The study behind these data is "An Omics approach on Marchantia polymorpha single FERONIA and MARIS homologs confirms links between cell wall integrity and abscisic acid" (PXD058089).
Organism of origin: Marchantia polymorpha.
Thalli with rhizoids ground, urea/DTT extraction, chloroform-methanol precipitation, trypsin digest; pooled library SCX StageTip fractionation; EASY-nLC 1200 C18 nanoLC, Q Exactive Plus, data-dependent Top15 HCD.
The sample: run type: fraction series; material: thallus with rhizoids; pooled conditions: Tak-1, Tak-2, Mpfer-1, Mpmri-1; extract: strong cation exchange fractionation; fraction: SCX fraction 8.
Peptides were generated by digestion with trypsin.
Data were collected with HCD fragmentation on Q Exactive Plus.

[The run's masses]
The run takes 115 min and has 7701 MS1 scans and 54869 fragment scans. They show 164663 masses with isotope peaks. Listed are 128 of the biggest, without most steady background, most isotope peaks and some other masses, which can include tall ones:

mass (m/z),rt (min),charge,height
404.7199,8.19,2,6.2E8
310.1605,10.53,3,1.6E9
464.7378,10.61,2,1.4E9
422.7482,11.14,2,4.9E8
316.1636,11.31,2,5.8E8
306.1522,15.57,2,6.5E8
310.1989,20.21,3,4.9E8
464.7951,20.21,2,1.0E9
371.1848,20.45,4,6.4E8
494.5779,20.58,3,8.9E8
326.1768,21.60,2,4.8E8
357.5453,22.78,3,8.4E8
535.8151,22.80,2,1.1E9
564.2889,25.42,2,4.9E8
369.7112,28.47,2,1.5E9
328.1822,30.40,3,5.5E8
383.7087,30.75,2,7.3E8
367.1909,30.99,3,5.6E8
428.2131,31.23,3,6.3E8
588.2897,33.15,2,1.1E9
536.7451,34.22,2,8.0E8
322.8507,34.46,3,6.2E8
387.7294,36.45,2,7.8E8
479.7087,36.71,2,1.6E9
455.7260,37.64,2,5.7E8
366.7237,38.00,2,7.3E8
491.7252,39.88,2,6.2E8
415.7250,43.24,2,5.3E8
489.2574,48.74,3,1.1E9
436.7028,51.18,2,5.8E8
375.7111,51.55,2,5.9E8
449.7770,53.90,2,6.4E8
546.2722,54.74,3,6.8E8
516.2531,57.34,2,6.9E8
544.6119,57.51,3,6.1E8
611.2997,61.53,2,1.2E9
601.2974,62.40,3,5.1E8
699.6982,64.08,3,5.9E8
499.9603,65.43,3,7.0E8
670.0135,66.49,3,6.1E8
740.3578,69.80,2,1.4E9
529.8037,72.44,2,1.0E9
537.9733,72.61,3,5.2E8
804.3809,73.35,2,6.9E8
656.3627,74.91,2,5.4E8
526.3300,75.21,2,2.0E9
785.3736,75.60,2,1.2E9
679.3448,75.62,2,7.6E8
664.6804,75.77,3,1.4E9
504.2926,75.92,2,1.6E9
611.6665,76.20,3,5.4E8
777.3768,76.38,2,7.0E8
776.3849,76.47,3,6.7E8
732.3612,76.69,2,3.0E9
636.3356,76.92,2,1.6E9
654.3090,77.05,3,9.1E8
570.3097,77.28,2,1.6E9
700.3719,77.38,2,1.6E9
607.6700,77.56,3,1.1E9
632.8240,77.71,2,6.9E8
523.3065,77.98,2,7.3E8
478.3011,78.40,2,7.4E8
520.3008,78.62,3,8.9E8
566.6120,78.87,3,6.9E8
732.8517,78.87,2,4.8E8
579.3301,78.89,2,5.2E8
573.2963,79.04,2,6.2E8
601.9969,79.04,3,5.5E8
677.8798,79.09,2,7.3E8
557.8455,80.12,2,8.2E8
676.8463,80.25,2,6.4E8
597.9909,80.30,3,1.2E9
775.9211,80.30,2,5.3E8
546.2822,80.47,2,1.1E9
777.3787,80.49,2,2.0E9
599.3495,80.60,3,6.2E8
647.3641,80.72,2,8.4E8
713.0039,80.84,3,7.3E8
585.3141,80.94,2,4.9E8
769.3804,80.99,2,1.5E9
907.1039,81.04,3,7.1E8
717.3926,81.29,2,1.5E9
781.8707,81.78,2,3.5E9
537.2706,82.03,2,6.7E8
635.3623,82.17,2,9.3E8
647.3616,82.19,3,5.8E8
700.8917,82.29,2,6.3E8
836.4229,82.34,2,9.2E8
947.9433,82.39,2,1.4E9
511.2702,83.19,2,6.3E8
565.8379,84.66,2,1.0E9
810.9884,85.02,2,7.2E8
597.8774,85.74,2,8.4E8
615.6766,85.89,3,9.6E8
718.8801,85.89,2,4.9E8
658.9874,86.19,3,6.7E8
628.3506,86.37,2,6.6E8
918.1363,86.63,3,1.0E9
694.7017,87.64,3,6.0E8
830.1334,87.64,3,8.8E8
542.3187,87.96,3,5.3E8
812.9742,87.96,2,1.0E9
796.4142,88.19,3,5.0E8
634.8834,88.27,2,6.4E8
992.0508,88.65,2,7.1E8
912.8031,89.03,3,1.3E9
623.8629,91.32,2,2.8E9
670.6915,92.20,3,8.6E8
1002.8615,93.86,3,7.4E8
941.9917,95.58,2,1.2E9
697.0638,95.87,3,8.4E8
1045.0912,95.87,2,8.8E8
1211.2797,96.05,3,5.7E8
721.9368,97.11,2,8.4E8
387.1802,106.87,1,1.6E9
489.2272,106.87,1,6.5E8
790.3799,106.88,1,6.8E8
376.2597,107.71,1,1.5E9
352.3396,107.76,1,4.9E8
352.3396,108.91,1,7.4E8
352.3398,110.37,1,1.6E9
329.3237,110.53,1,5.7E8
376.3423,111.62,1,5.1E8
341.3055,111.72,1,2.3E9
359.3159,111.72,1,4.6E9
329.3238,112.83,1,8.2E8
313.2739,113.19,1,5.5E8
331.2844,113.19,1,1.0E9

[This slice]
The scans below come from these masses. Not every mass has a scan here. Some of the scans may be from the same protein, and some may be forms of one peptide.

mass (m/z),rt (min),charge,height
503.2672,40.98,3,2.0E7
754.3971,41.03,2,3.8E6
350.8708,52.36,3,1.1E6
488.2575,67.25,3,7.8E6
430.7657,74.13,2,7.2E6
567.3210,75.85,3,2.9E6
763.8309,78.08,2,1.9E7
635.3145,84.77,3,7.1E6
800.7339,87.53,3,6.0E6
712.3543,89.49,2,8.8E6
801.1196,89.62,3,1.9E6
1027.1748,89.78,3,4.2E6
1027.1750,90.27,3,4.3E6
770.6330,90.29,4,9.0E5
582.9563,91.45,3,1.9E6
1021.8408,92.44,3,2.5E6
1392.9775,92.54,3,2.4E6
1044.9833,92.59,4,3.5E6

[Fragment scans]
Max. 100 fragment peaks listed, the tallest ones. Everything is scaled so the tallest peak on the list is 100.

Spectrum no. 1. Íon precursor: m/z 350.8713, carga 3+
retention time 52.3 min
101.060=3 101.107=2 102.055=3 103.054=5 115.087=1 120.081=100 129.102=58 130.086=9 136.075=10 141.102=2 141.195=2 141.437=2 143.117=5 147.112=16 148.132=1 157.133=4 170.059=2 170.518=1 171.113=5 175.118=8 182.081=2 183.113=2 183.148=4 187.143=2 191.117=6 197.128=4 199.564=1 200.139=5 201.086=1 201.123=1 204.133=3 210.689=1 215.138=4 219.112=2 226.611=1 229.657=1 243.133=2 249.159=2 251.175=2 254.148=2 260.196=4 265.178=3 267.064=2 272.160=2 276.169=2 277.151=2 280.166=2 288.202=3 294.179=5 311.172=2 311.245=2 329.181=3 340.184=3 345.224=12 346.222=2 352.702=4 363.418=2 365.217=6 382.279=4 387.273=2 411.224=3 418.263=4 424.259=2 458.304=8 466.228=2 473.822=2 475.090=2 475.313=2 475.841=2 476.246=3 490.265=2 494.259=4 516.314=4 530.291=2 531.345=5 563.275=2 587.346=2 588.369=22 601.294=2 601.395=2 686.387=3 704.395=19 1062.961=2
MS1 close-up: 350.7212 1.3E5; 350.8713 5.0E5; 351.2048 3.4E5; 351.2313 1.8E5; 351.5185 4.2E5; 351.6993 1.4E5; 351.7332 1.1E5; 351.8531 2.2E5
Annotation: [(147.112, "y1"), (294.179, "y2"), (365.217, "y3"), (183.113, "y3²⁺"), (494.259, "y4"), (704.395, "y6"), (352.702, "y6²⁺"), (219.112, "b2"), (686.387, "b6"), (129.102, "y1-H2O"), (130.086, "y1-NH3"), (276.169, "y2-H2O"), (277.151, "y2-NH3"), (476.246, "y4-H2O"), (191.117, "a2"), (340.184, "internal-PLE"), (411.224, "internal-PLEA"), (101.107, "immonium K"), (102.055, "immonium E"), (120.081, "immonium F")]
Peptide candidates: {"FAKPLEAFK": "strong"}

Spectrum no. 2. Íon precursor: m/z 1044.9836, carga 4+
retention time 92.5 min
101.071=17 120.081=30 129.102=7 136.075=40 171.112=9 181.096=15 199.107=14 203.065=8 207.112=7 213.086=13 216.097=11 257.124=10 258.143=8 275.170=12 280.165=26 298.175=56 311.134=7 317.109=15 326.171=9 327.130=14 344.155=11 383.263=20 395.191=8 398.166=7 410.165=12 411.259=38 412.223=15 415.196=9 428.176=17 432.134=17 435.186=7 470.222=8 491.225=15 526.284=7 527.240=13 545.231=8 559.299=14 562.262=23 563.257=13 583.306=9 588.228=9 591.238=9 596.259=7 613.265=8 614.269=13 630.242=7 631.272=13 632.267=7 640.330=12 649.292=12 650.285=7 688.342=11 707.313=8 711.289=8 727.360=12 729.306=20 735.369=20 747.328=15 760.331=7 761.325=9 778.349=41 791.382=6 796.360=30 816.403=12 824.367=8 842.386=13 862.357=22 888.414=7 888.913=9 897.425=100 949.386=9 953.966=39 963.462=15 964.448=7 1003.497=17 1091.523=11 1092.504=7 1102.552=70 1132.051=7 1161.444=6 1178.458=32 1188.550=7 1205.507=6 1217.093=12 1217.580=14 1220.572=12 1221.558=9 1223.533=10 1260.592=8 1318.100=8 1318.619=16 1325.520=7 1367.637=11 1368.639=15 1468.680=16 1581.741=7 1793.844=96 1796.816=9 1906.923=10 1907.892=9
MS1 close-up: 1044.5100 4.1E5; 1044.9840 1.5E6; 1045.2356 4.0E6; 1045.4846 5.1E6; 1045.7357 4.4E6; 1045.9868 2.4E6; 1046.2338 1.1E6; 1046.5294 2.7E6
Annotation: [(275.170, "y2"), (412.223, "y3"), (559.299, "y4"), (688.342, "y5"), (816.403, "y6"), (963.462, "y7"), (1091.523, "y8"), (1220.572, "y9"), (1367.637, "y10"), (1468.680, "y11"), (1581.741, "y12"), (791.382, "y12²⁺"), (1793.844, "y14"), (897.425, "y14²⁺"), (1906.923, "y15"), (953.966, "y15²⁺"), (1003.497, "y16²⁺"), (1102.552, "y18²⁺"), (735.369, "y18³⁺"), (1217.093, "y21²⁺"), (1260.592, "y22²⁺"), (1318.100, "y23²⁺"), (1907.892, "y34²⁺"), (491.225, "b4"), (562.262, "b5"), (649.292, "b6"), (796.360, "b7"), (1223.533, "b11"), (129.102, "y1-H2O"), (258.143, "y2-NH3"), (888.414, "y14-H2O²⁺"), (888.913, "y14-NH3²⁺"), (545.231, "b5-NH3"), (631.272, "b6-H2O"), (632.267, "b6-NH3"), (778.349, "b7-H2O"), (1205.507, "b11-H2O"), (207.112, "a2"), (171.112, "internal-PT-CO"), (181.096, "internal-PT-H2O"), (199.107, "internal-PT"), (203.065, "internal-DS"), (213.086, "internal-PD"), (216.097, "internal-SQ"), (257.124, "internal-QQ"), (280.165, "internal-PTV-H2O"), (298.175, "internal-PTV"), (317.109, "internal-DSGG"), (326.171, "internal-IPD"), (327.130, "internal-PDN"), (344.155, "internal-SQQ"), (411.259, "internal-PTVI"), (415.196, "internal-SQQA"), (428.176, "internal-PDNT"), (435.186, "internal-YGVD"), (591.238, "internal-PDNTY"), (101.071, "immonium Q"), (120.081, "immonium F"), (136.075, "immonium Y"), (1368.639, "y10 M+1")]
Peptide candidates: {"FSQQASFPDNTYGVDSGGDPTVIPDLTFEQFQEFHQK": "very strong"}

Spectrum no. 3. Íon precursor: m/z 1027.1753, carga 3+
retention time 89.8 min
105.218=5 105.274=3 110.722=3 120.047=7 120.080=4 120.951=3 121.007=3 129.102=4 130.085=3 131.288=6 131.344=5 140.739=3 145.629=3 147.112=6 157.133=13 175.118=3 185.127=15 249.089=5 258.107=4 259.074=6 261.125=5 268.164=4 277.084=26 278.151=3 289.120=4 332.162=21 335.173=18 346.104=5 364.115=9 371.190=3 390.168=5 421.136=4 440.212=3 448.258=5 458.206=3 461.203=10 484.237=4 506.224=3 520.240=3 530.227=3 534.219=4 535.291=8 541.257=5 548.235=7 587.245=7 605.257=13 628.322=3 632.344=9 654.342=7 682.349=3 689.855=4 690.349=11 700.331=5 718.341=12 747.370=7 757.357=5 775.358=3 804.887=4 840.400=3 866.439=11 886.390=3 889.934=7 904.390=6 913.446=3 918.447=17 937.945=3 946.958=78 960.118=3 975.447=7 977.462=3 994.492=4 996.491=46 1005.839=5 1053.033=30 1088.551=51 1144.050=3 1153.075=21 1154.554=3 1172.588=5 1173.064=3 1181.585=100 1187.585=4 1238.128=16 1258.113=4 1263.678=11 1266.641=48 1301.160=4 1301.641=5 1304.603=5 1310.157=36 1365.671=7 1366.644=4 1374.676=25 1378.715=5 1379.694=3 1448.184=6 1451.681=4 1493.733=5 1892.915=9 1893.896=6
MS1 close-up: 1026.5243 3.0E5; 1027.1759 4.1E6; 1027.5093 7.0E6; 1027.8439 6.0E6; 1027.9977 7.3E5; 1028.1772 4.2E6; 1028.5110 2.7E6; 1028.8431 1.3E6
Annotation: [(147.112, "y1"), (278.151, "y2"), (335.173, "y3"), (448.258, "y4"), (535.291, "y5"), (682.349, "y6"), (866.439, "y8"), (994.492, "y9"), (1263.678, "y11"), (632.344, "y11²⁺"), (1378.715, "y12"), (689.855, "y12²⁺"), (1493.733, "y13"), (747.370, "y13²⁺"), (804.887, "y14²⁺"), (889.934, "y16²⁺"), (918.447, "y17²⁺"), (1892.915, "y18"), (946.958, "y18²⁺"), (996.491, "y19²⁺"), (1053.033, "y20²⁺"), (1088.551, "y21²⁺"), (1153.075, "y22²⁺"), (1181.585, "y23²⁺"), (1238.128, "y24²⁺"), (1266.641, "y25²⁺"), (1310.157, "y26²⁺"), (1374.676, "y27²⁺"), (1448.184, "y28²⁺"), (185.127, "b2"), (332.162, "b3"), (461.203, "b4"), (548.235, "b5"), (605.257, "b6"), (718.341, "b7"), (775.358, "b8"), (904.390, "b9"), (975.447, "b10"), (1187.585, "b12"), (1301.641, "b14"), (129.102, "y1-H2O"), (130.085, "y1-NH3"), (261.125, "y2-NH3"), (977.462, "y9-NH3"), (937.945, "y18-H2O²⁺"), (1144.050, "y22-H2O²⁺"), (1172.588, "y23-H2O²⁺"), (1173.064, "y23-NH3²⁺"), (1258.113, "y25-NH3²⁺"), (1301.160, "y26-H2O²⁺"), (1365.671, "y27-H2O²⁺"), (268.164, "b3-CH4SO"), (484.237, "b5-CH4SO"), (530.227, "b5-H2O"), (541.257, "b6-CH4SO"), (587.245, "b6-H2O"), (654.342, "b7-CH4SO"), (700.331, "b7-H2O"), (757.357, "b8-H2O"), (840.400, "b9-CH4SO"), (886.390, "b9-H2O"), (157.133, "a2"), (520.240, "a5"), (690.349, "a7"), (1005.839, "prec-CH4SO³⁺"), (249.089, "internal-M[Oxidation]E-CO"), (258.107, "internal-GEA"), (259.074, "internal-M[Oxidation]E-H2O"), (277.084, "internal-M[Oxidation]E"), (346.104, "internal-M[Oxidation]ES-H2O"), (364.115, "internal-M[Oxidation]ES"), (371.190, "internal-LGEA"), (390.168, "internal-LM[Oxidation]E"), (421.136, "internal-M[Oxidation]ESG"), (120.080, "immonium F")]
Peptide candidates: {"ALM[Oxidation]ESGLGEALVGGGLDDDLRQPSFSIGMK": "very strong"}

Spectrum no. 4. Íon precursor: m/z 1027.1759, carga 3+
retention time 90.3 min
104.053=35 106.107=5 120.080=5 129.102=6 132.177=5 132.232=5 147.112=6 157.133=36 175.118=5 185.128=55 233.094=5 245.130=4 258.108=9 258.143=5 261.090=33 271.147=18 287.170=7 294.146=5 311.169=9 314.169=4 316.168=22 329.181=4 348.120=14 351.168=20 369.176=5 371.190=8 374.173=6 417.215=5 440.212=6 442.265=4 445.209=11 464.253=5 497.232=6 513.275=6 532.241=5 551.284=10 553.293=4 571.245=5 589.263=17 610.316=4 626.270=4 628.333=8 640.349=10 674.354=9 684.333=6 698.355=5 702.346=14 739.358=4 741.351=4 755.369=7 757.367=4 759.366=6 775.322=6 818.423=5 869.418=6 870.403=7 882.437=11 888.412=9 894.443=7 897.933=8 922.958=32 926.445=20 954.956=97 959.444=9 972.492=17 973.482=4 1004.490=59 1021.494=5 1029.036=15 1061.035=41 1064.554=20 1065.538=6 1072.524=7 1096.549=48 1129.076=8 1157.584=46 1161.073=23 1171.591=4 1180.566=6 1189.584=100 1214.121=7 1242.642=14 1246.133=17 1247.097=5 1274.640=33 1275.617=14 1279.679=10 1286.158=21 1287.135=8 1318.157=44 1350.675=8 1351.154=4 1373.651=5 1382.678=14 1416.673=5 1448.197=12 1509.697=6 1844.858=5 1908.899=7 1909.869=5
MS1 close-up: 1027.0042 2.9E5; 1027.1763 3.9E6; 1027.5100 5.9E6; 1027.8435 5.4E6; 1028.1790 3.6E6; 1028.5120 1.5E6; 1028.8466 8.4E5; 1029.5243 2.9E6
The same precursor as scan 3. A modification may sit on another residue here, which would move the fragments between the two sites. Shared peaks include scan 3's b2, y1 and y28²⁺.
Annotation: [(147.112, "y1"), (294.146, "y2"), (351.168, "y3"), (464.253, "y4"), (551.284, "y5"), (698.355, "y6"), (882.437, "y8"), (1279.679, "y11"), (640.349, "y11²⁺"), (755.369, "y13²⁺"), (869.418, "y15²⁺"), (897.933, "y16²⁺"), (926.445, "y17²⁺"), (1908.899, "y18"), (954.956, "y18²⁺"), (1004.490, "y19²⁺"), (1061.035, "y20²⁺"), (1096.549, "y21²⁺"), (1161.073, "y22²⁺"), (1189.584, "y23²⁺"), (1246.133, "y24²⁺"), (1274.640, "y25²⁺"), (1318.157, "y26²⁺"), (1382.678, "y27²⁺"), (1448.197, "y28²⁺"), (185.128, "b2"), (316.168, "b3"), (445.209, "b4"), (532.241, "b5"), (589.263, "b6"), (702.346, "b7"), (759.366, "b8"), (888.412, "b9"), (959.444, "b10"), (1072.524, "b11"), (1171.591, "b12"), (129.102, "y1-H2O"), (287.170, "y3-CH4SO"), (497.232, "y9-NH3²⁺"), (894.443, "y17-CH4SO²⁺"), (922.958, "y18-CH4SO²⁺"), (972.492, "y19-CH4SO²⁺"), (1029.036, "y20-CH4SO²⁺"), (1064.554, "y21-CH4SO²⁺"), (1129.076, "y22-CH4SO²⁺"), (1157.584, "y23-CH4SO²⁺"), (1180.566, "y23-H2O²⁺"), (1214.121, "y24-CH4SO²⁺"), (1242.642, "y25-CH4SO²⁺"), (1286.158, "y26-CH4SO²⁺"), (1350.675, "y27-CH4SO²⁺"), (1373.651, "y27-H2O²⁺"), (571.245, "b6-H2O"), (684.333, "b7-H2O"), (741.351, "b8-H2O"), (870.403, "b9-H2O"), (157.133, "a2"), (417.215, "a4"), (674.354, "a7"), (1021.494, "prec-NH3³⁺"), (233.094, "internal-ME-CO"), (245.130, "internal-LM"), (258.108, "internal-GEA"), (258.143, "internal-SGL"), (261.090, "internal-ME"), (314.169, "internal-EAL"), (348.120, "internal-MES"), (371.190, "internal-LGEA"), (374.173, "internal-LME"), (513.275, "internal-DLRQ"), (104.053, "immonium M"), (120.080, "immonium F")]
Peptide candidates: {"ALMESGLGEALVGGGLDDDLRQPSFSIGM[Oxidation]K": "very strong"}

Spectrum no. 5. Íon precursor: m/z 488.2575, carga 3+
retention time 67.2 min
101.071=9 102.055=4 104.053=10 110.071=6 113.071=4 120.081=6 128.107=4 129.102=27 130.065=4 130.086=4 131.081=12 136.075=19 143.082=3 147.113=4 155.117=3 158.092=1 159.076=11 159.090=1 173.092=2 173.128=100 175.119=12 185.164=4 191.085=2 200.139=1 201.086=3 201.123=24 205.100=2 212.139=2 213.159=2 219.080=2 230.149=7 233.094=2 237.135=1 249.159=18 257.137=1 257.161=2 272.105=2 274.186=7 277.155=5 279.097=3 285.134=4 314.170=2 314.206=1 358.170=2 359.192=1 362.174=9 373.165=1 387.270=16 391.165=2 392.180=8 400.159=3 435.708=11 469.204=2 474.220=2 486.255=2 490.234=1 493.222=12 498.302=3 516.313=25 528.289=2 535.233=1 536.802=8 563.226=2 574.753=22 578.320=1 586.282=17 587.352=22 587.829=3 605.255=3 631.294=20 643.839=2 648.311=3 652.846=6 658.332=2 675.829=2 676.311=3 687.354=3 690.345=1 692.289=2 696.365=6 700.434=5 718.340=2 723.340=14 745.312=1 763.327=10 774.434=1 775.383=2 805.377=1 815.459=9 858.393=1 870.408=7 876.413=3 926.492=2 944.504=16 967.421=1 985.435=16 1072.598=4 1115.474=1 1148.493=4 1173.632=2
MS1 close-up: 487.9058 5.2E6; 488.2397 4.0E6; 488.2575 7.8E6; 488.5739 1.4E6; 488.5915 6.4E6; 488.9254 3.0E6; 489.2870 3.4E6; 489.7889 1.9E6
Annotation: [(175.119, "y1"), (274.186, "y2"), (387.270, "y3"), (516.313, "y4"), (587.352, "y5"), (700.434, "y6"), (815.459, "y7"), (944.504, "y8"), (1072.598, "y9"), (536.802, "y9²⁺"), (652.846, "y11²⁺"), (696.365, "y12²⁺"), (159.076, "b2"), (391.165, "b4"), (763.327, "b7"), (876.413, "b8"), (158.092, "y1-NH3"), (257.161, "y2-NH3"), (498.302, "y4-H2O"), (926.492, "y8-H2O"), (528.289, "y9-NH3²⁺"), (578.320, "y10-H2O²⁺"), (643.839, "y11-H2O²⁺"), (687.354, "y12-H2O²⁺"), (272.105, "b3-H2O"), (745.312, "b7-H2O"), (373.165, "b7-H2O²⁺"), (858.393, "b8-H2O"), (586.282, "b11-H2O²⁺"), (131.081, "a2"), (314.170, "internal-LAE"), (359.192, "internal-TKE"), (474.220, "internal-TKED"), (486.255, "internal-KEDL"), (490.234, "internal-MTKE"), (102.055, "immonium E"), (104.053, "immonium M")]
Peptide candidates: {"ASMTKEDLAELVR": "moderate", "ASMTKEDIAELVR": "very weak"}
I/L variants: identical fragment masses.

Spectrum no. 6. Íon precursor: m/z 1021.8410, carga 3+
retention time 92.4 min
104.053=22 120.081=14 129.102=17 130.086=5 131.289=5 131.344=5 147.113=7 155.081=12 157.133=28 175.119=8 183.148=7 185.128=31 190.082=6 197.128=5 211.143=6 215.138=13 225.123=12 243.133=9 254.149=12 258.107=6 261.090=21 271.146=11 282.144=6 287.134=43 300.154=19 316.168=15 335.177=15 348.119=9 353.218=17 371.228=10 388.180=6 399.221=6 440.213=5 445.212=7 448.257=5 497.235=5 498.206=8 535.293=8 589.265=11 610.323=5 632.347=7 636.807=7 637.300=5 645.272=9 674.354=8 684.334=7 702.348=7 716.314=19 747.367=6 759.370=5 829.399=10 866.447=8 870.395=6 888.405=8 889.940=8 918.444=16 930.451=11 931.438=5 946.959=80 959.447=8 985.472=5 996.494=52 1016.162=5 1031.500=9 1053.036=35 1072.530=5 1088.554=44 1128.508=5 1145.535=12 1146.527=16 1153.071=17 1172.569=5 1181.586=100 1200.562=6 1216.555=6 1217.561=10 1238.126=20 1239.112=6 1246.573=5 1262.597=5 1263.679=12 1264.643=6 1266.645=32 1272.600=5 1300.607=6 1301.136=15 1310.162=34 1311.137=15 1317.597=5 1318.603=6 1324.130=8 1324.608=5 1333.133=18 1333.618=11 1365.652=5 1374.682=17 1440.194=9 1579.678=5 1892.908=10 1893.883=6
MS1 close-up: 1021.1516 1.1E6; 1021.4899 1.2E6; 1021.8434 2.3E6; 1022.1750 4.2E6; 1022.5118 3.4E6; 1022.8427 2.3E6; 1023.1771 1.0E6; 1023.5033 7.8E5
Relative to scan 3, the neutral mass is about 16.00 Da lighter. The peaks in common include that scan's y20²⁺, y21²⁺, y22²⁺, y23²⁺, y24²⁺, y25²⁺, y26²⁺ and y27²⁺. Shifted by that mass: scan 3's b3 to 316.168, b4 to 445.212, b6 to 589.265, b7 to 702.348, b8 to 759.370.
Annotation: [(147.113, "y1"), (335.177, "y3"), (448.257, "y4"), (535.293, "y5"), (866.447, "y8"), (1263.679, "y11"), (632.347, "y11²⁺"), (747.367, "y13²⁺"), (889.940, "y16²⁺"), (918.444, "y17²⁺"), (1892.908, "y18"), (946.959, "y18²⁺"), (996.494, "y19²⁺"), (1053.036, "y20²⁺"), (1088.554, "y21²⁺"), (1153.071, "y22²⁺"), (1181.586, "y23²⁺"), (1238.126, "y24²⁺"), (1266.645, "y25²⁺"), (1310.162, "y26²⁺"), (1374.682, "y27²⁺"), (1440.194, "y28²⁺"), (185.128, "b2"), (316.168, "b3"), (445.212, "b4"), (589.265, "b6"), (702.348, "b7"), (759.370, "b8"), (888.405, "b9"), (959.447, "b10"), (1072.530, "b11"), (129.102, "y1-H2O"), (130.086, "y1-NH3"), (1172.569, "y23-H2O²⁺"), (1301.136, "y26-H2O²⁺"), (1365.652, "y27-H2O²⁺"), (684.334, "b7-H2O"), (870.395, "b9-H2O"), (157.133, "a2"), (674.354, "a7"), (1016.162, "prec-NH3³⁺"), (258.107, "internal-GEA"), (261.090, "internal-ME"), (282.144, "internal-LGE-H2O"), (300.154, "internal-LGE"), (348.119, "internal-MES"), (104.053, "immonium M"), (120.081, "immonium F")]
Peptide candidates: {"ALMESGLGEALVGGGLDDDLRQPSFSIGMK": "very strong"}

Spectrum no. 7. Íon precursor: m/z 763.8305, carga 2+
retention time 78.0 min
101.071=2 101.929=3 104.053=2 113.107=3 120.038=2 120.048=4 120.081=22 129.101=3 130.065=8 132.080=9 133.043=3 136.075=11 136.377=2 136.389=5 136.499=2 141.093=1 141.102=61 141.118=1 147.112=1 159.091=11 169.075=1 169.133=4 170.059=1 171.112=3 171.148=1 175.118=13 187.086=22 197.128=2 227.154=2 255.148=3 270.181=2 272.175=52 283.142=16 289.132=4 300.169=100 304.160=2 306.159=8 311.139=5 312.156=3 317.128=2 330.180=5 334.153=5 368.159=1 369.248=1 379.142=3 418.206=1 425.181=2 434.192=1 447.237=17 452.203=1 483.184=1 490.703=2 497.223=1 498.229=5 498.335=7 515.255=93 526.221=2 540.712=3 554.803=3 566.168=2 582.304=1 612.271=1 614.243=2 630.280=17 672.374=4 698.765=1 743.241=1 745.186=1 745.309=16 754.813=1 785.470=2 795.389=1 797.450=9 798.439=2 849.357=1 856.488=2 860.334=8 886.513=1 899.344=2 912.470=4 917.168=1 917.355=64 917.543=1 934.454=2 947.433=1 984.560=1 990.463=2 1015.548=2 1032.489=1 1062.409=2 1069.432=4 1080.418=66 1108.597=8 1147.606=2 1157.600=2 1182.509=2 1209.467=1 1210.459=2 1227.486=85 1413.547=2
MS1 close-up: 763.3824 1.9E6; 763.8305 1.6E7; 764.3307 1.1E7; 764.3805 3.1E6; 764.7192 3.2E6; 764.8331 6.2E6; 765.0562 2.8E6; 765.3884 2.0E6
Annotation: [(175.118, "y1"), (304.160, "y2"), (418.206, "y3"), (515.255, "y4"), (630.280, "y5"), (745.309, "y6"), (860.334, "y7"), (917.355, "y8"), (1080.418, "y9"), (540.712, "y9²⁺"), (1227.486, "y10"), (614.243, "y10²⁺"), (300.169, "b2"), (447.237, "b3"), (498.229, "y4-NH3"), (612.271, "y5-H2O"), (899.344, "y8-H2O"), (1062.409, "y9-H2O"), (1209.467, "y10-H2O"), (1210.459, "y10-NH3"), (272.175, "a2"), (283.142, "internal-FY-CO"), (306.159, "internal-WF-CO"), (311.139, "internal-FY"), (334.153, "internal-WF"), (368.159, "internal-FYG"), (483.184, "internal-FYGD"), (120.081, "immonium F"), (136.075, "immonium Y"), (159.091, "immonium W")]
Peptide candidates: {"LWFYGDDDPNER": "very strong"}

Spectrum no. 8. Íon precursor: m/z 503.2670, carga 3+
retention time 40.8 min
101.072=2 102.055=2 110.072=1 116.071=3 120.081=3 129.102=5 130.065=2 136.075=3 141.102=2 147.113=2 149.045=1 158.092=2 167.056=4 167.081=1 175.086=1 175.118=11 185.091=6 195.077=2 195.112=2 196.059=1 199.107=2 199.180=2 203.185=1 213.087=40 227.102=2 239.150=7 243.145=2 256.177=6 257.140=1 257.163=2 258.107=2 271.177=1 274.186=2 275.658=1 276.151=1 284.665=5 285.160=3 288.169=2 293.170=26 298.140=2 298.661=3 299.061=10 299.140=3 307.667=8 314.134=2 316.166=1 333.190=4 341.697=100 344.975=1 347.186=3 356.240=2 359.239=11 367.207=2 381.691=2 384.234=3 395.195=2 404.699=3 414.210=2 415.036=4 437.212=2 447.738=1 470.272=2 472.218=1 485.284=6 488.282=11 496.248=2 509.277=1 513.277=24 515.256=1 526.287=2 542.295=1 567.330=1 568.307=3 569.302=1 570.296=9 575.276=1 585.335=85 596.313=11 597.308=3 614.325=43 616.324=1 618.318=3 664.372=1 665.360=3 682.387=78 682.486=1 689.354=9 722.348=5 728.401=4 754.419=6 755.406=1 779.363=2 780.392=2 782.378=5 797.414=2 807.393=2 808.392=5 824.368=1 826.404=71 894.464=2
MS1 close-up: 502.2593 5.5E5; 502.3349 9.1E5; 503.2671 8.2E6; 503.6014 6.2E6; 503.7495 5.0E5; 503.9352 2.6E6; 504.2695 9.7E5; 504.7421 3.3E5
Annotation: [(175.118, "y1"), (359.239, "y3"), (488.282, "y4"), (585.335, "y5"), (293.170, "y5²⁺"), (682.387, "y6"), (341.697, "y6²⁺"), (797.414, "y7"), (894.464, "y8"), (447.738, "y8²⁺"), (256.177, "b2"), (384.234, "b3"), (513.277, "b4"), (257.140, "b4²⁺"), (614.325, "b5"), (307.667, "b5²⁺"), (826.404, "b7"), (575.276, "b10²⁺"), (158.092, "y1-NH3"), (271.177, "y2-NH3"), (470.272, "y4-H2O"), (567.330, "y5-H2O"), (568.307, "y5-NH3"), (664.372, "y6-H2O"), (665.360, "y6-NH3"), (780.392, "y7-NH3"), (239.150, "b2-NH3"), (120.081, "b2-NH3²⁺"), (367.207, "b3-NH3"), (496.248, "b4-NH3"), (596.313, "b5-H2O"), (298.661, "b5-H2O²⁺"), (347.186, "b6-H2O²⁺"), (808.392, "b7-H2O"), (404.699, "b7-H2O²⁺"), (356.240, "a3"), (485.284, "a4"), (185.091, "internal-PD-CO"), (195.112, "internal-PP"), (199.107, "internal-TP"), (213.087, "internal-PD"), (227.102, "internal-PE"), (258.107, "internal-QE"), (298.140, "internal-PEA"), (314.134, "internal-TPD"), (395.195, "internal-PPEA"), (414.210, "internal-RQE"), (515.256, "internal-RQET"), (101.072, "immonium Q"), (102.055, "immonium E")]
Peptide candidates: {"VRQETPDPPEALR": "very strong"}

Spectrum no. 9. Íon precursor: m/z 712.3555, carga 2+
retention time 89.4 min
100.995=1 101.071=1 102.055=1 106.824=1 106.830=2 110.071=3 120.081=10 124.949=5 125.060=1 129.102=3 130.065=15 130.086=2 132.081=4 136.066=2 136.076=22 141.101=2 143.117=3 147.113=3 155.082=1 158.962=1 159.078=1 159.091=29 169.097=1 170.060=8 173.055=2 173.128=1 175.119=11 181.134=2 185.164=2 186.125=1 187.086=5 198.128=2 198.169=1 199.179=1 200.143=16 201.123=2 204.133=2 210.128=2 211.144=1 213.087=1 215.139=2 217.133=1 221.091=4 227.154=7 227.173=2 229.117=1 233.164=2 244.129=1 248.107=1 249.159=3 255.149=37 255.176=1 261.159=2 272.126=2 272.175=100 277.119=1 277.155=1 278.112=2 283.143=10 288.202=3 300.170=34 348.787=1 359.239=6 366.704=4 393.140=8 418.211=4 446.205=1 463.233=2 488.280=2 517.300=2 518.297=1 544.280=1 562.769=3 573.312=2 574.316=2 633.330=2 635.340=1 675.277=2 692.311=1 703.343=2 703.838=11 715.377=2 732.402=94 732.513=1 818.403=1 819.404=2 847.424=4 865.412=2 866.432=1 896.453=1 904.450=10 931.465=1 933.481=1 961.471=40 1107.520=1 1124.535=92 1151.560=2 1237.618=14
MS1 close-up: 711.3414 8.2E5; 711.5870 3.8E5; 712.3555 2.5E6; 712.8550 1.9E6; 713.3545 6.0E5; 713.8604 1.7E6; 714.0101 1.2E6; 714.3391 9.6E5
Annotation: [(175.119, "y1"), (288.202, "y2"), (359.239, "y3"), (488.280, "y4"), (732.402, "y6"), (366.704, "y6²⁺"), (847.424, "y7"), (904.450, "y8"), (961.471, "y9"), (1124.535, "y10"), (562.769, "y10²⁺"), (1237.618, "y11"), (300.170, "b2"), (463.233, "b3"), (715.377, "y6-NH3"), (272.175, "a2"), (703.343, "prec-H2O²⁺"), (703.838, "prec-NH3²⁺"), (173.055, "internal-GD"), (213.087, "internal-DP"), (221.091, "internal-YG"), (249.159, "internal-LY-CO"), (277.119, "internal-FE"), (277.155, "internal-LY"), (278.112, "internal-YGG"), (393.140, "internal-YGGD"), (102.055, "immonium E"), (120.081, "immonium F"), (136.076, "immonium Y"), (159.091, "immonium W")]
Peptide candidates: {"WLYGGDPFEALR": "very strong"}

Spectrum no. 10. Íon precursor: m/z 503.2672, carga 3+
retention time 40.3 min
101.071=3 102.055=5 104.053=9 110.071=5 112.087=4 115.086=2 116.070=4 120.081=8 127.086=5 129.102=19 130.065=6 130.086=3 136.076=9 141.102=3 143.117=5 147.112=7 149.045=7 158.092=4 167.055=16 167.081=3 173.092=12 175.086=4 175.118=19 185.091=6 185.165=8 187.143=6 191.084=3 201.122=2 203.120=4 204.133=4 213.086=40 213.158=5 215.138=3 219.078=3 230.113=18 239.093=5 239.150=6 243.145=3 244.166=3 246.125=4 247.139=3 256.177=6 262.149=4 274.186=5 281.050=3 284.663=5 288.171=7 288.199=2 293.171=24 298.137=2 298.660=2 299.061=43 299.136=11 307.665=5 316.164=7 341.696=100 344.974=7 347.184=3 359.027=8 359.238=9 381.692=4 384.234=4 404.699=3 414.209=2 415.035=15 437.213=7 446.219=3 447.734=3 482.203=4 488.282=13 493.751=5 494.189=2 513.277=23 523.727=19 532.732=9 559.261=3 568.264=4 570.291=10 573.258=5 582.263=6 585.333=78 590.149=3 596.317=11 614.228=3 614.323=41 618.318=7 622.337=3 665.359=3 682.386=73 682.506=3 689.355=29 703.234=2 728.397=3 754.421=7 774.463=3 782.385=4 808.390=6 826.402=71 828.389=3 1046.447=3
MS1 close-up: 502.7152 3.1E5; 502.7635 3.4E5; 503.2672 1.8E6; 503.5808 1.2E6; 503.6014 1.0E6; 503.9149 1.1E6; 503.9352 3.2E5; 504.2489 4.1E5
The same precursor as scan 8. The peaks in common include scan 8's y1, y3, y4, y5, y5²⁺, y6, y6²⁺ and y8²⁺.
Annotation: [(175.118, "y1"), (288.199, "y2"), (359.238, "y3"), (488.282, "y4"), (585.333, "y5"), (293.171, "y5²⁺"), (682.386, "y6"), (341.696, "y6²⁺"), (447.734, "y8²⁺"), (256.177, "b2"), (384.234, "b3"), (513.277, "b4"), (614.323, "b5"), (307.665, "b5²⁺"), (826.402, "b7"), (158.092, "y1-NH3"), (665.359, "y6-NH3"), (239.150, "b2-NH3"), (120.081, "b2-NH3²⁺"), (596.317, "b5-H2O"), (298.660, "b5-H2O²⁺"), (347.184, "b6-H2O²⁺"), (808.390, "b7-H2O"), (404.699, "b7-H2O²⁺"), (185.091, "internal-PD-CO"), (213.086, "internal-PD"), (298.137, "internal-PEA"), (414.209, "internal-RQE"), (101.071, "immonium Q"), (102.055, "immonium E"), (112.087, "immonium R-NH3")]
Peptide candidates: {"VRQETPDPPEALR": "very strong"}

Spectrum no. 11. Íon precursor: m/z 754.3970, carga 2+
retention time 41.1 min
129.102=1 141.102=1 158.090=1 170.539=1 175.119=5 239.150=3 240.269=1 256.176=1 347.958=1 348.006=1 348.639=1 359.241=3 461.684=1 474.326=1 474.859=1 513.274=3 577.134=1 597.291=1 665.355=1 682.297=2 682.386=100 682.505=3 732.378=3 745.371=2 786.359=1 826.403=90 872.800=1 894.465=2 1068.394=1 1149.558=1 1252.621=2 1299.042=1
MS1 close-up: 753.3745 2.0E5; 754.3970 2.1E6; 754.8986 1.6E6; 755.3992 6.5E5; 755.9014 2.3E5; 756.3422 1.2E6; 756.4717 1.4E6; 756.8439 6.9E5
Same neutral mass as scan 8, in a different charge state and at about the same time. The peaks in common include scan 8's b2, b4, b7, y1, y3, y6 and y8.
Annotation: [(175.119, "y1"), (359.241, "y3"), (682.386, "y6"), (894.465, "y8"), (1252.621, "y11"), (256.176, "b2"), (513.274, "b4"), (826.403, "b7"), (1149.558, "b10"), (158.090, "y1-NH3"), (665.355, "y6-NH3"), (239.150, "b2-NH3"), (597.291, "b5-NH3")]
Peptide candidates: {"VRQETPDPPEALR": "very strong"}

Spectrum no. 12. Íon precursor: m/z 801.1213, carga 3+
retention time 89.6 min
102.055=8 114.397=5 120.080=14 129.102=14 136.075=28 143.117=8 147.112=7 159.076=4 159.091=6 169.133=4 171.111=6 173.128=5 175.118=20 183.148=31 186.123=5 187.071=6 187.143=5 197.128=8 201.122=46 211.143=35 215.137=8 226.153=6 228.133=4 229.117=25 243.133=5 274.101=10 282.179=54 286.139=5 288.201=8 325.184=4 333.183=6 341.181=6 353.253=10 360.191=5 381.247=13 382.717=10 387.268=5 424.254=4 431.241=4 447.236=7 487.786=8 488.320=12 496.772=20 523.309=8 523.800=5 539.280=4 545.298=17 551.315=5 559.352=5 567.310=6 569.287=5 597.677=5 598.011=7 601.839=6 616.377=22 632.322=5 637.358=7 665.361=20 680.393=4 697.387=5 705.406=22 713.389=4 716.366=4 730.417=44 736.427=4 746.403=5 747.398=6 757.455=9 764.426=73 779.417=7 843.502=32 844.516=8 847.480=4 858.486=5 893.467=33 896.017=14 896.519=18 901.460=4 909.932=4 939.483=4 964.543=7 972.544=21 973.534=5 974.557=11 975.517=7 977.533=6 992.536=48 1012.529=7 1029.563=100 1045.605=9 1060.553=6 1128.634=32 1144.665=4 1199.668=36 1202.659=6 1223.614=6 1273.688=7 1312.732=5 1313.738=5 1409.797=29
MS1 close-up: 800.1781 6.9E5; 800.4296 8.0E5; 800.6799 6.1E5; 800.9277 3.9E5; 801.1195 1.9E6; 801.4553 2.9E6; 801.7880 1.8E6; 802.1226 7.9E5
Annotation: [(175.118, "y1"), (288.201, "y2"), (387.268, "y3"), (488.320, "y4"), (559.352, "y5"), (616.377, "y6"), (730.417, "y7"), (843.502, "y8"), (972.544, "y9"), (1029.563, "y10"), (1128.634, "y11"), (1199.668, "y12"), (1409.797, "y14"), (705.406, "y14²⁺"), (229.117, "b2"), (569.287, "b5"), (779.417, "b7"), (893.467, "b8"), (447.236, "b8²⁺"), (992.536, "b9"), (496.772, "b9²⁺"), (545.298, "b10²⁺"), (1202.659, "b11"), (601.839, "b11²⁺"), (637.358, "b12²⁺"), (713.389, "y7-NH3"), (1012.529, "y10-NH3"), (975.517, "b9-NH3"), (201.122, "a2"), (964.543, "a9"), (143.117, "internal-AV-CO"), (159.076, "internal-GE-CO"), (169.133, "internal-VP-CO"), (171.111, "internal-AV"), (183.148, "internal-IP-CO"), (187.071, "internal-GE"), (197.128, "internal-VP"), (211.143, "internal-IP"), (215.137, "internal-EI-CO"), (226.153, "internal-PK"), (228.133, "internal-IN"), (243.133, "internal-EI"), (282.179, "internal-PIA"), (286.139, "internal-VGE"), (325.184, "internal-PIN"), (341.181, "internal-PKD"), (381.247, "internal-VPIA"), (424.254, "internal-PINV"), (551.315, "internal-PKDPI"), (567.310, "internal-PIAVGE"), (665.361, "internal-PKDPIN"), (102.055, "immonium E")]
Peptide candidates: {"DIPKDPINVPIAVGEINGATVLR": "very strong"}

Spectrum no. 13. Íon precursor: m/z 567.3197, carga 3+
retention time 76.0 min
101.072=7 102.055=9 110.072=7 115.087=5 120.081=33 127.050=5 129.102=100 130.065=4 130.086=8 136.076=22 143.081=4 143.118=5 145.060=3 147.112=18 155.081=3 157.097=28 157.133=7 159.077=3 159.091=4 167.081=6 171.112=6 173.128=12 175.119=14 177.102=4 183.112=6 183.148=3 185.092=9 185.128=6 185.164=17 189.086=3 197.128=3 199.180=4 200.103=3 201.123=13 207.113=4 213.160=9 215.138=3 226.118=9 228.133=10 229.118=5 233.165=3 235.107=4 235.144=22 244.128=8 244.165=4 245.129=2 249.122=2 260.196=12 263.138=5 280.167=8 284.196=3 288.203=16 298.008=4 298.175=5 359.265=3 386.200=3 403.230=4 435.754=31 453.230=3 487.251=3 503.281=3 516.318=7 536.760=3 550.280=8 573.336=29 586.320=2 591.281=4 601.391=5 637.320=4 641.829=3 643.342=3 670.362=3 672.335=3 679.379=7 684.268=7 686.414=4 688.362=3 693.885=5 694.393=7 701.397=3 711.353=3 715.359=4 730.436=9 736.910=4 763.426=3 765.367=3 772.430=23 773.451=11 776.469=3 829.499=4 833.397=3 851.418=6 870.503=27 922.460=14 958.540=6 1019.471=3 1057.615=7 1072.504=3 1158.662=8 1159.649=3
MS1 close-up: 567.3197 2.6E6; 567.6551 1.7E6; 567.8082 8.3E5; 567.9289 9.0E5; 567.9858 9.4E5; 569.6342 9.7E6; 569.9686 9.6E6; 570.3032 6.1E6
Annotation: [(147.112, "y1"), (260.196, "y2"), (359.265, "y3"), (601.391, "y5"), (730.436, "y6"), (829.499, "y7"), (958.540, "y8"), (1057.615, "y9"), (1158.662, "y10"), (701.397, "y12²⁺"), (736.910, "y13²⁺"), (772.430, "y14²⁺"), (157.097, "b2"), (228.133, "b3"), (643.342, "b7"), (550.280, "b11²⁺"), (130.086, "y1-NH3"), (763.426, "y14-H2O²⁺"), (263.138, "b6-NH3²⁺"), (129.102, "a2"), (386.200, "internal-AADK"), (102.055, "immonium E")]
Peptide candidates: {"GVAADKTVEVEELVIK": "very strong"}

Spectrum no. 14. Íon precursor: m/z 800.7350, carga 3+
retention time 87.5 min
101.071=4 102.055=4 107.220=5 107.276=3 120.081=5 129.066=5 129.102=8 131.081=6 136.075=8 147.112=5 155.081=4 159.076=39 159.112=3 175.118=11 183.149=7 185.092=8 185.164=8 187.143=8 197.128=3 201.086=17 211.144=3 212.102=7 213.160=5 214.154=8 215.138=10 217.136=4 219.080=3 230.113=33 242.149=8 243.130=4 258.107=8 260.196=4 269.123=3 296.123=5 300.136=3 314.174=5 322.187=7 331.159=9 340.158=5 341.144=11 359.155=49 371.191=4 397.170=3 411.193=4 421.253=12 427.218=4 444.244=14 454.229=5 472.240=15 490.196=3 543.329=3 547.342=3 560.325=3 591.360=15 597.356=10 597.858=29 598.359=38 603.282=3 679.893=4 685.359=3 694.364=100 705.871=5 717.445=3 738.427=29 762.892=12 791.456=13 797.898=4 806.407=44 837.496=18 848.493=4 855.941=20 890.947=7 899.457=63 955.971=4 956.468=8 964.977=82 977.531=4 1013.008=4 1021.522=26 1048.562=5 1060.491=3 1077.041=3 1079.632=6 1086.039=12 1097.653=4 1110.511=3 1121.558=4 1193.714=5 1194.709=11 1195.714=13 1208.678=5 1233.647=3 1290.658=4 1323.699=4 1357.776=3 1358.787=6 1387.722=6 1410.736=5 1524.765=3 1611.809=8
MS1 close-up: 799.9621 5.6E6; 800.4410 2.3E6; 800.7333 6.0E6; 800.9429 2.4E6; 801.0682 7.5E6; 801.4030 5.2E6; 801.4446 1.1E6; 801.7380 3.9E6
Annotation: [(175.118, "y1"), (322.187, "y2"), (421.253, "y3"), (591.360, "y5"), (738.427, "y6"), (837.496, "y7"), (1079.632, "y9"), (1208.678, "y10"), (1323.699, "y11"), (1410.736, "y12"), (705.871, "y12²⁺"), (1524.765, "y13"), (762.892, "y13²⁺"), (1611.809, "y14"), (806.407, "y14²⁺"), (855.941, "y15²⁺"), (899.457, "y16²⁺"), (964.977, "y17²⁺"), (1021.522, "y18²⁺"), (1086.039, "y19²⁺"), (1121.558, "y20²⁺"), (159.076, "b2"), (230.113, "b3"), (359.155, "b4"), (472.240, "b5"), (603.282, "b6"), (797.898, "y14-NH3²⁺"), (890.947, "y16-NH3²⁺"), (955.971, "y17-H2O²⁺"), (956.468, "y17-NH3²⁺"), (1013.008, "y18-NH3²⁺"), (1077.041, "y19-H2O²⁺"), (212.102, "b3-H2O"), (341.144, "b4-H2O"), (454.229, "b5-H2O"), (131.081, "a2"), (331.159, "a4"), (444.244, "a5"), (101.071, "internal-GA-CO"), (129.066, "internal-GA"), (201.086, "internal-AE"), (219.080, "internal-MS"), (258.107, "internal-GAE"), (371.191, "internal-GAEI"), (102.055, "immonium E"), (120.081, "immonium F")]
Peptide candidates: {"TGAEIMSVSNSDENKVFGIVFR": "very strong"}
Further peaks fit a co-eluting peptide: LVPGGGAAEMAVSSILK, 2+, precursor 800.44. Ions: y1 147.112, b2 213.160, y2 260.196, y5 547.342, y7 717.445, y8 848.493, y9 977.531, y10 1048.562, y13 1233.647, y15 1387.722

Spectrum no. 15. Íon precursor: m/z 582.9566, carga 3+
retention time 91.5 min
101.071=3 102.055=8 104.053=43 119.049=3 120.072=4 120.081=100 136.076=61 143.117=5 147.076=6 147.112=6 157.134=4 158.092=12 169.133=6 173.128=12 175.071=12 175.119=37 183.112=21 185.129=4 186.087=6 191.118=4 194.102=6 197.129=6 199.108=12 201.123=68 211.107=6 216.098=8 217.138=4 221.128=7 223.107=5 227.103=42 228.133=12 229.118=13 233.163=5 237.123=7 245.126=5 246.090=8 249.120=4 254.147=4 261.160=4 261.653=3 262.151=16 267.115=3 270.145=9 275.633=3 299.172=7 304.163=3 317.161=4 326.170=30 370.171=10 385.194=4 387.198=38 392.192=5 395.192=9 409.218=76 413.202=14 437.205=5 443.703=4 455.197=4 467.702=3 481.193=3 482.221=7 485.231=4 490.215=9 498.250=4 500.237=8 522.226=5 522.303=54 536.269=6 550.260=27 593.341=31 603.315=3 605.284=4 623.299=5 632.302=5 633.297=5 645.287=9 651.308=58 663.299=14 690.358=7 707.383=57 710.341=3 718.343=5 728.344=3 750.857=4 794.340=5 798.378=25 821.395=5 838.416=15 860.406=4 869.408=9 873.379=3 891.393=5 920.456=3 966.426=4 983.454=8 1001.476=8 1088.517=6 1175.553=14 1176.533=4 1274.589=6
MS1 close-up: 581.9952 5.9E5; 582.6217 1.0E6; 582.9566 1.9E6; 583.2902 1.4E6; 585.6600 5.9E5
Annotation: [(175.119, "y1"), (387.198, "y3"), (194.102, "y3²⁺"), (550.260, "y4"), (275.633, "y4²⁺"), (651.308, "y5"), (798.378, "y6"), (869.408, "y7"), (983.454, "y8"), (175.071, "b2"), (158.092, "y1-NH3"), (370.171, "y3-NH3"), (966.426, "y8-NH3"), (821.395, "y14-NH3²⁺"), (270.145, "b3-H2O"), (485.231, "b5-H2O"), (632.302, "b6-H2O"), (860.406, "b8-NH3"), (147.076, "a2"), (299.172, "internal-LNA"), (120.081, "immonium F"), (136.076, "immonium Y")]
Peptide candidates: {"SSLNTFLNAFTYPDR isolated at M+1": "very strong"}

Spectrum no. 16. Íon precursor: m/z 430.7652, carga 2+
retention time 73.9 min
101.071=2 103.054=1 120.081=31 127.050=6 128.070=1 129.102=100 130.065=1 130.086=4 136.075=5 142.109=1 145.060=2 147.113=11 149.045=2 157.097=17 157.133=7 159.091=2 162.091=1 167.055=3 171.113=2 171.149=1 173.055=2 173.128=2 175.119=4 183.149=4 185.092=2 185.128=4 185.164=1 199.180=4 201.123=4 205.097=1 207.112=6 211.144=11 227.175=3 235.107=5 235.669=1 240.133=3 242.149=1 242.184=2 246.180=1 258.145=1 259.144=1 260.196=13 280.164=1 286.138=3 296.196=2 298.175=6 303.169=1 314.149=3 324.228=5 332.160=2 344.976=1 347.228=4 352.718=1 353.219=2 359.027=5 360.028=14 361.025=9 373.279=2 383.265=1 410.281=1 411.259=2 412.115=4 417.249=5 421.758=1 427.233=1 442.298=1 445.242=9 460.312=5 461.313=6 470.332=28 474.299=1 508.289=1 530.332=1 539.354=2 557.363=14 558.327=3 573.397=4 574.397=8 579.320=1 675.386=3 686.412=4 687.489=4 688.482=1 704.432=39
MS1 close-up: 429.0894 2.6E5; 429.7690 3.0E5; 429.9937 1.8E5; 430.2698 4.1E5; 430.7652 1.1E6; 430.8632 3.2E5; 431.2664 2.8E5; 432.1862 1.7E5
Annotation: [(147.113, "y1"), (260.196, "y2"), (373.279, "y3"), (470.332, "y4"), (235.669, "y4²⁺"), (557.363, "y5"), (704.432, "y6"), (352.718, "y6²⁺"), (157.097, "b2"), (130.086, "y1-NH3"), (242.184, "y2-H2O"), (539.354, "y5-H2O"), (129.102, "a2"), (421.758, "prec-H2O²⁺"), (183.149, "internal-PL-CO"), (185.092, "internal-SP"), (199.180, "internal-LI-CO"), (207.112, "internal-FS-CO"), (211.144, "internal-PL"), (227.175, "internal-LI"), (235.107, "internal-FS"), (280.164, "internal-SPL-H2O"), (298.175, "internal-SPL"), (314.149, "internal-FSP-H2O"), (324.228, "internal-PLI"), (332.160, "internal-FSP"), (411.259, "internal-SPLI"), (445.242, "internal-FSPL"), (120.081, "immonium F")]
Peptide candidates: {"GVFSPLIK": "very strong"}

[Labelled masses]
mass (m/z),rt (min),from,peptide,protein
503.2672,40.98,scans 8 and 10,VRQETPDPPEALR,Peptidase M16C associated domain-containing protein (A0AAF6B9C8)
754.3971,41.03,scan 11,VRQETPDPPEALR,Peptidase M16C associated domain-containing protein (A0AAF6B9C8)
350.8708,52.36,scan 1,FAKPLEAFK,Peptidase M16C associated domain-containing protein (A0AAF6B9C8)
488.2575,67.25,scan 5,ASMTKEDLAELVR (I or L uncertain),Peptidase M16C associated domain-containing protein (A0AAF6B9C8)
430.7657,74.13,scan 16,GVFSPLIK,Peptidase M16C associated domain-containing protein (A0AAF6B9C8)
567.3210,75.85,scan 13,GVAADKTVEVEELVIK,Peptidase M16C associated domain-containing protein (A0AAF6B9C8)
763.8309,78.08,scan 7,LWFYGDDDPNER,Peptidase M16C associated domain-containing protein (A0AAF6B9C8)
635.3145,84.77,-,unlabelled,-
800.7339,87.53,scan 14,TGAEIMSVSNSDENKVFGIVFR,Peptidase M16C associated domain-containing protein (A0AAF6B9C8)
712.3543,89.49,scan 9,WLYGGDPFEALR,Peptidase M16C associated domain-containing protein (A0AAF6B9C8)
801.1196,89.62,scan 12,DIPKDPINVPIAVGEINGATVLR,Peptidase M16C associated domain-containing protein (A0AAF6B9C8)
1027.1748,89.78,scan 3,ALM[Oxidation]ESGLGEALVGGGLDDDLRQPSFSIGMK,Peptidase M16C associated domain-containing protein (A0AAF6B9C8)
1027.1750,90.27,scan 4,ALMESGLGEALVGGGLDDDLRQPSFSIGM[Oxidation]K,Peptidase M16C associated domain-containing protein (A0AAF6B9C8)
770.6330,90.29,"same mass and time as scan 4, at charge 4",ALMESGLGEALVGGGLDDDLRQPSFSIGM[Oxidation]K,Peptidase M16C associated domain-containing protein (A0AAF6B9C8)
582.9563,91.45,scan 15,SSLNTFLNAFTYPDR isolated at M+1,Peptidase M16C associated domain-containing protein (A0AAF6B9C8)
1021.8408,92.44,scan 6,ALMESGLGEALVGGGLDDDLRQPSFSIGMK,Peptidase M16C associated domain-containing protein (A0AAF6B9C8)
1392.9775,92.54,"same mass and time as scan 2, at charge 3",FSQQASFPDNTYGVDSGGDPTVIPDLTFEQFQEFHQK,Peptidase M16C associated domain-containing protein (A0AAF6B9C8)
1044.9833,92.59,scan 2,FSQQASFPDNTYGVDSGGDPTVIPDLTFEQFQEFHQK,Peptidase M16C associated domain-containing protein (A0AAF6B9C8)

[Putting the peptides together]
- Scans 1, 2, 3, 4, 5, 6, 7, 8, 9, 10, 11, 12, 13, 14, 15 and 16: 12 peptides of Peptidase M16C associated domain-containing protein (Mp_4g12970, A0AAF6B9C8). These scans cover residues 137-158, 194-208, 284-320, 329-340, 429-474, 522-542, 552-559, 596-608, 615-627 and 636-658 of its 1087 residues.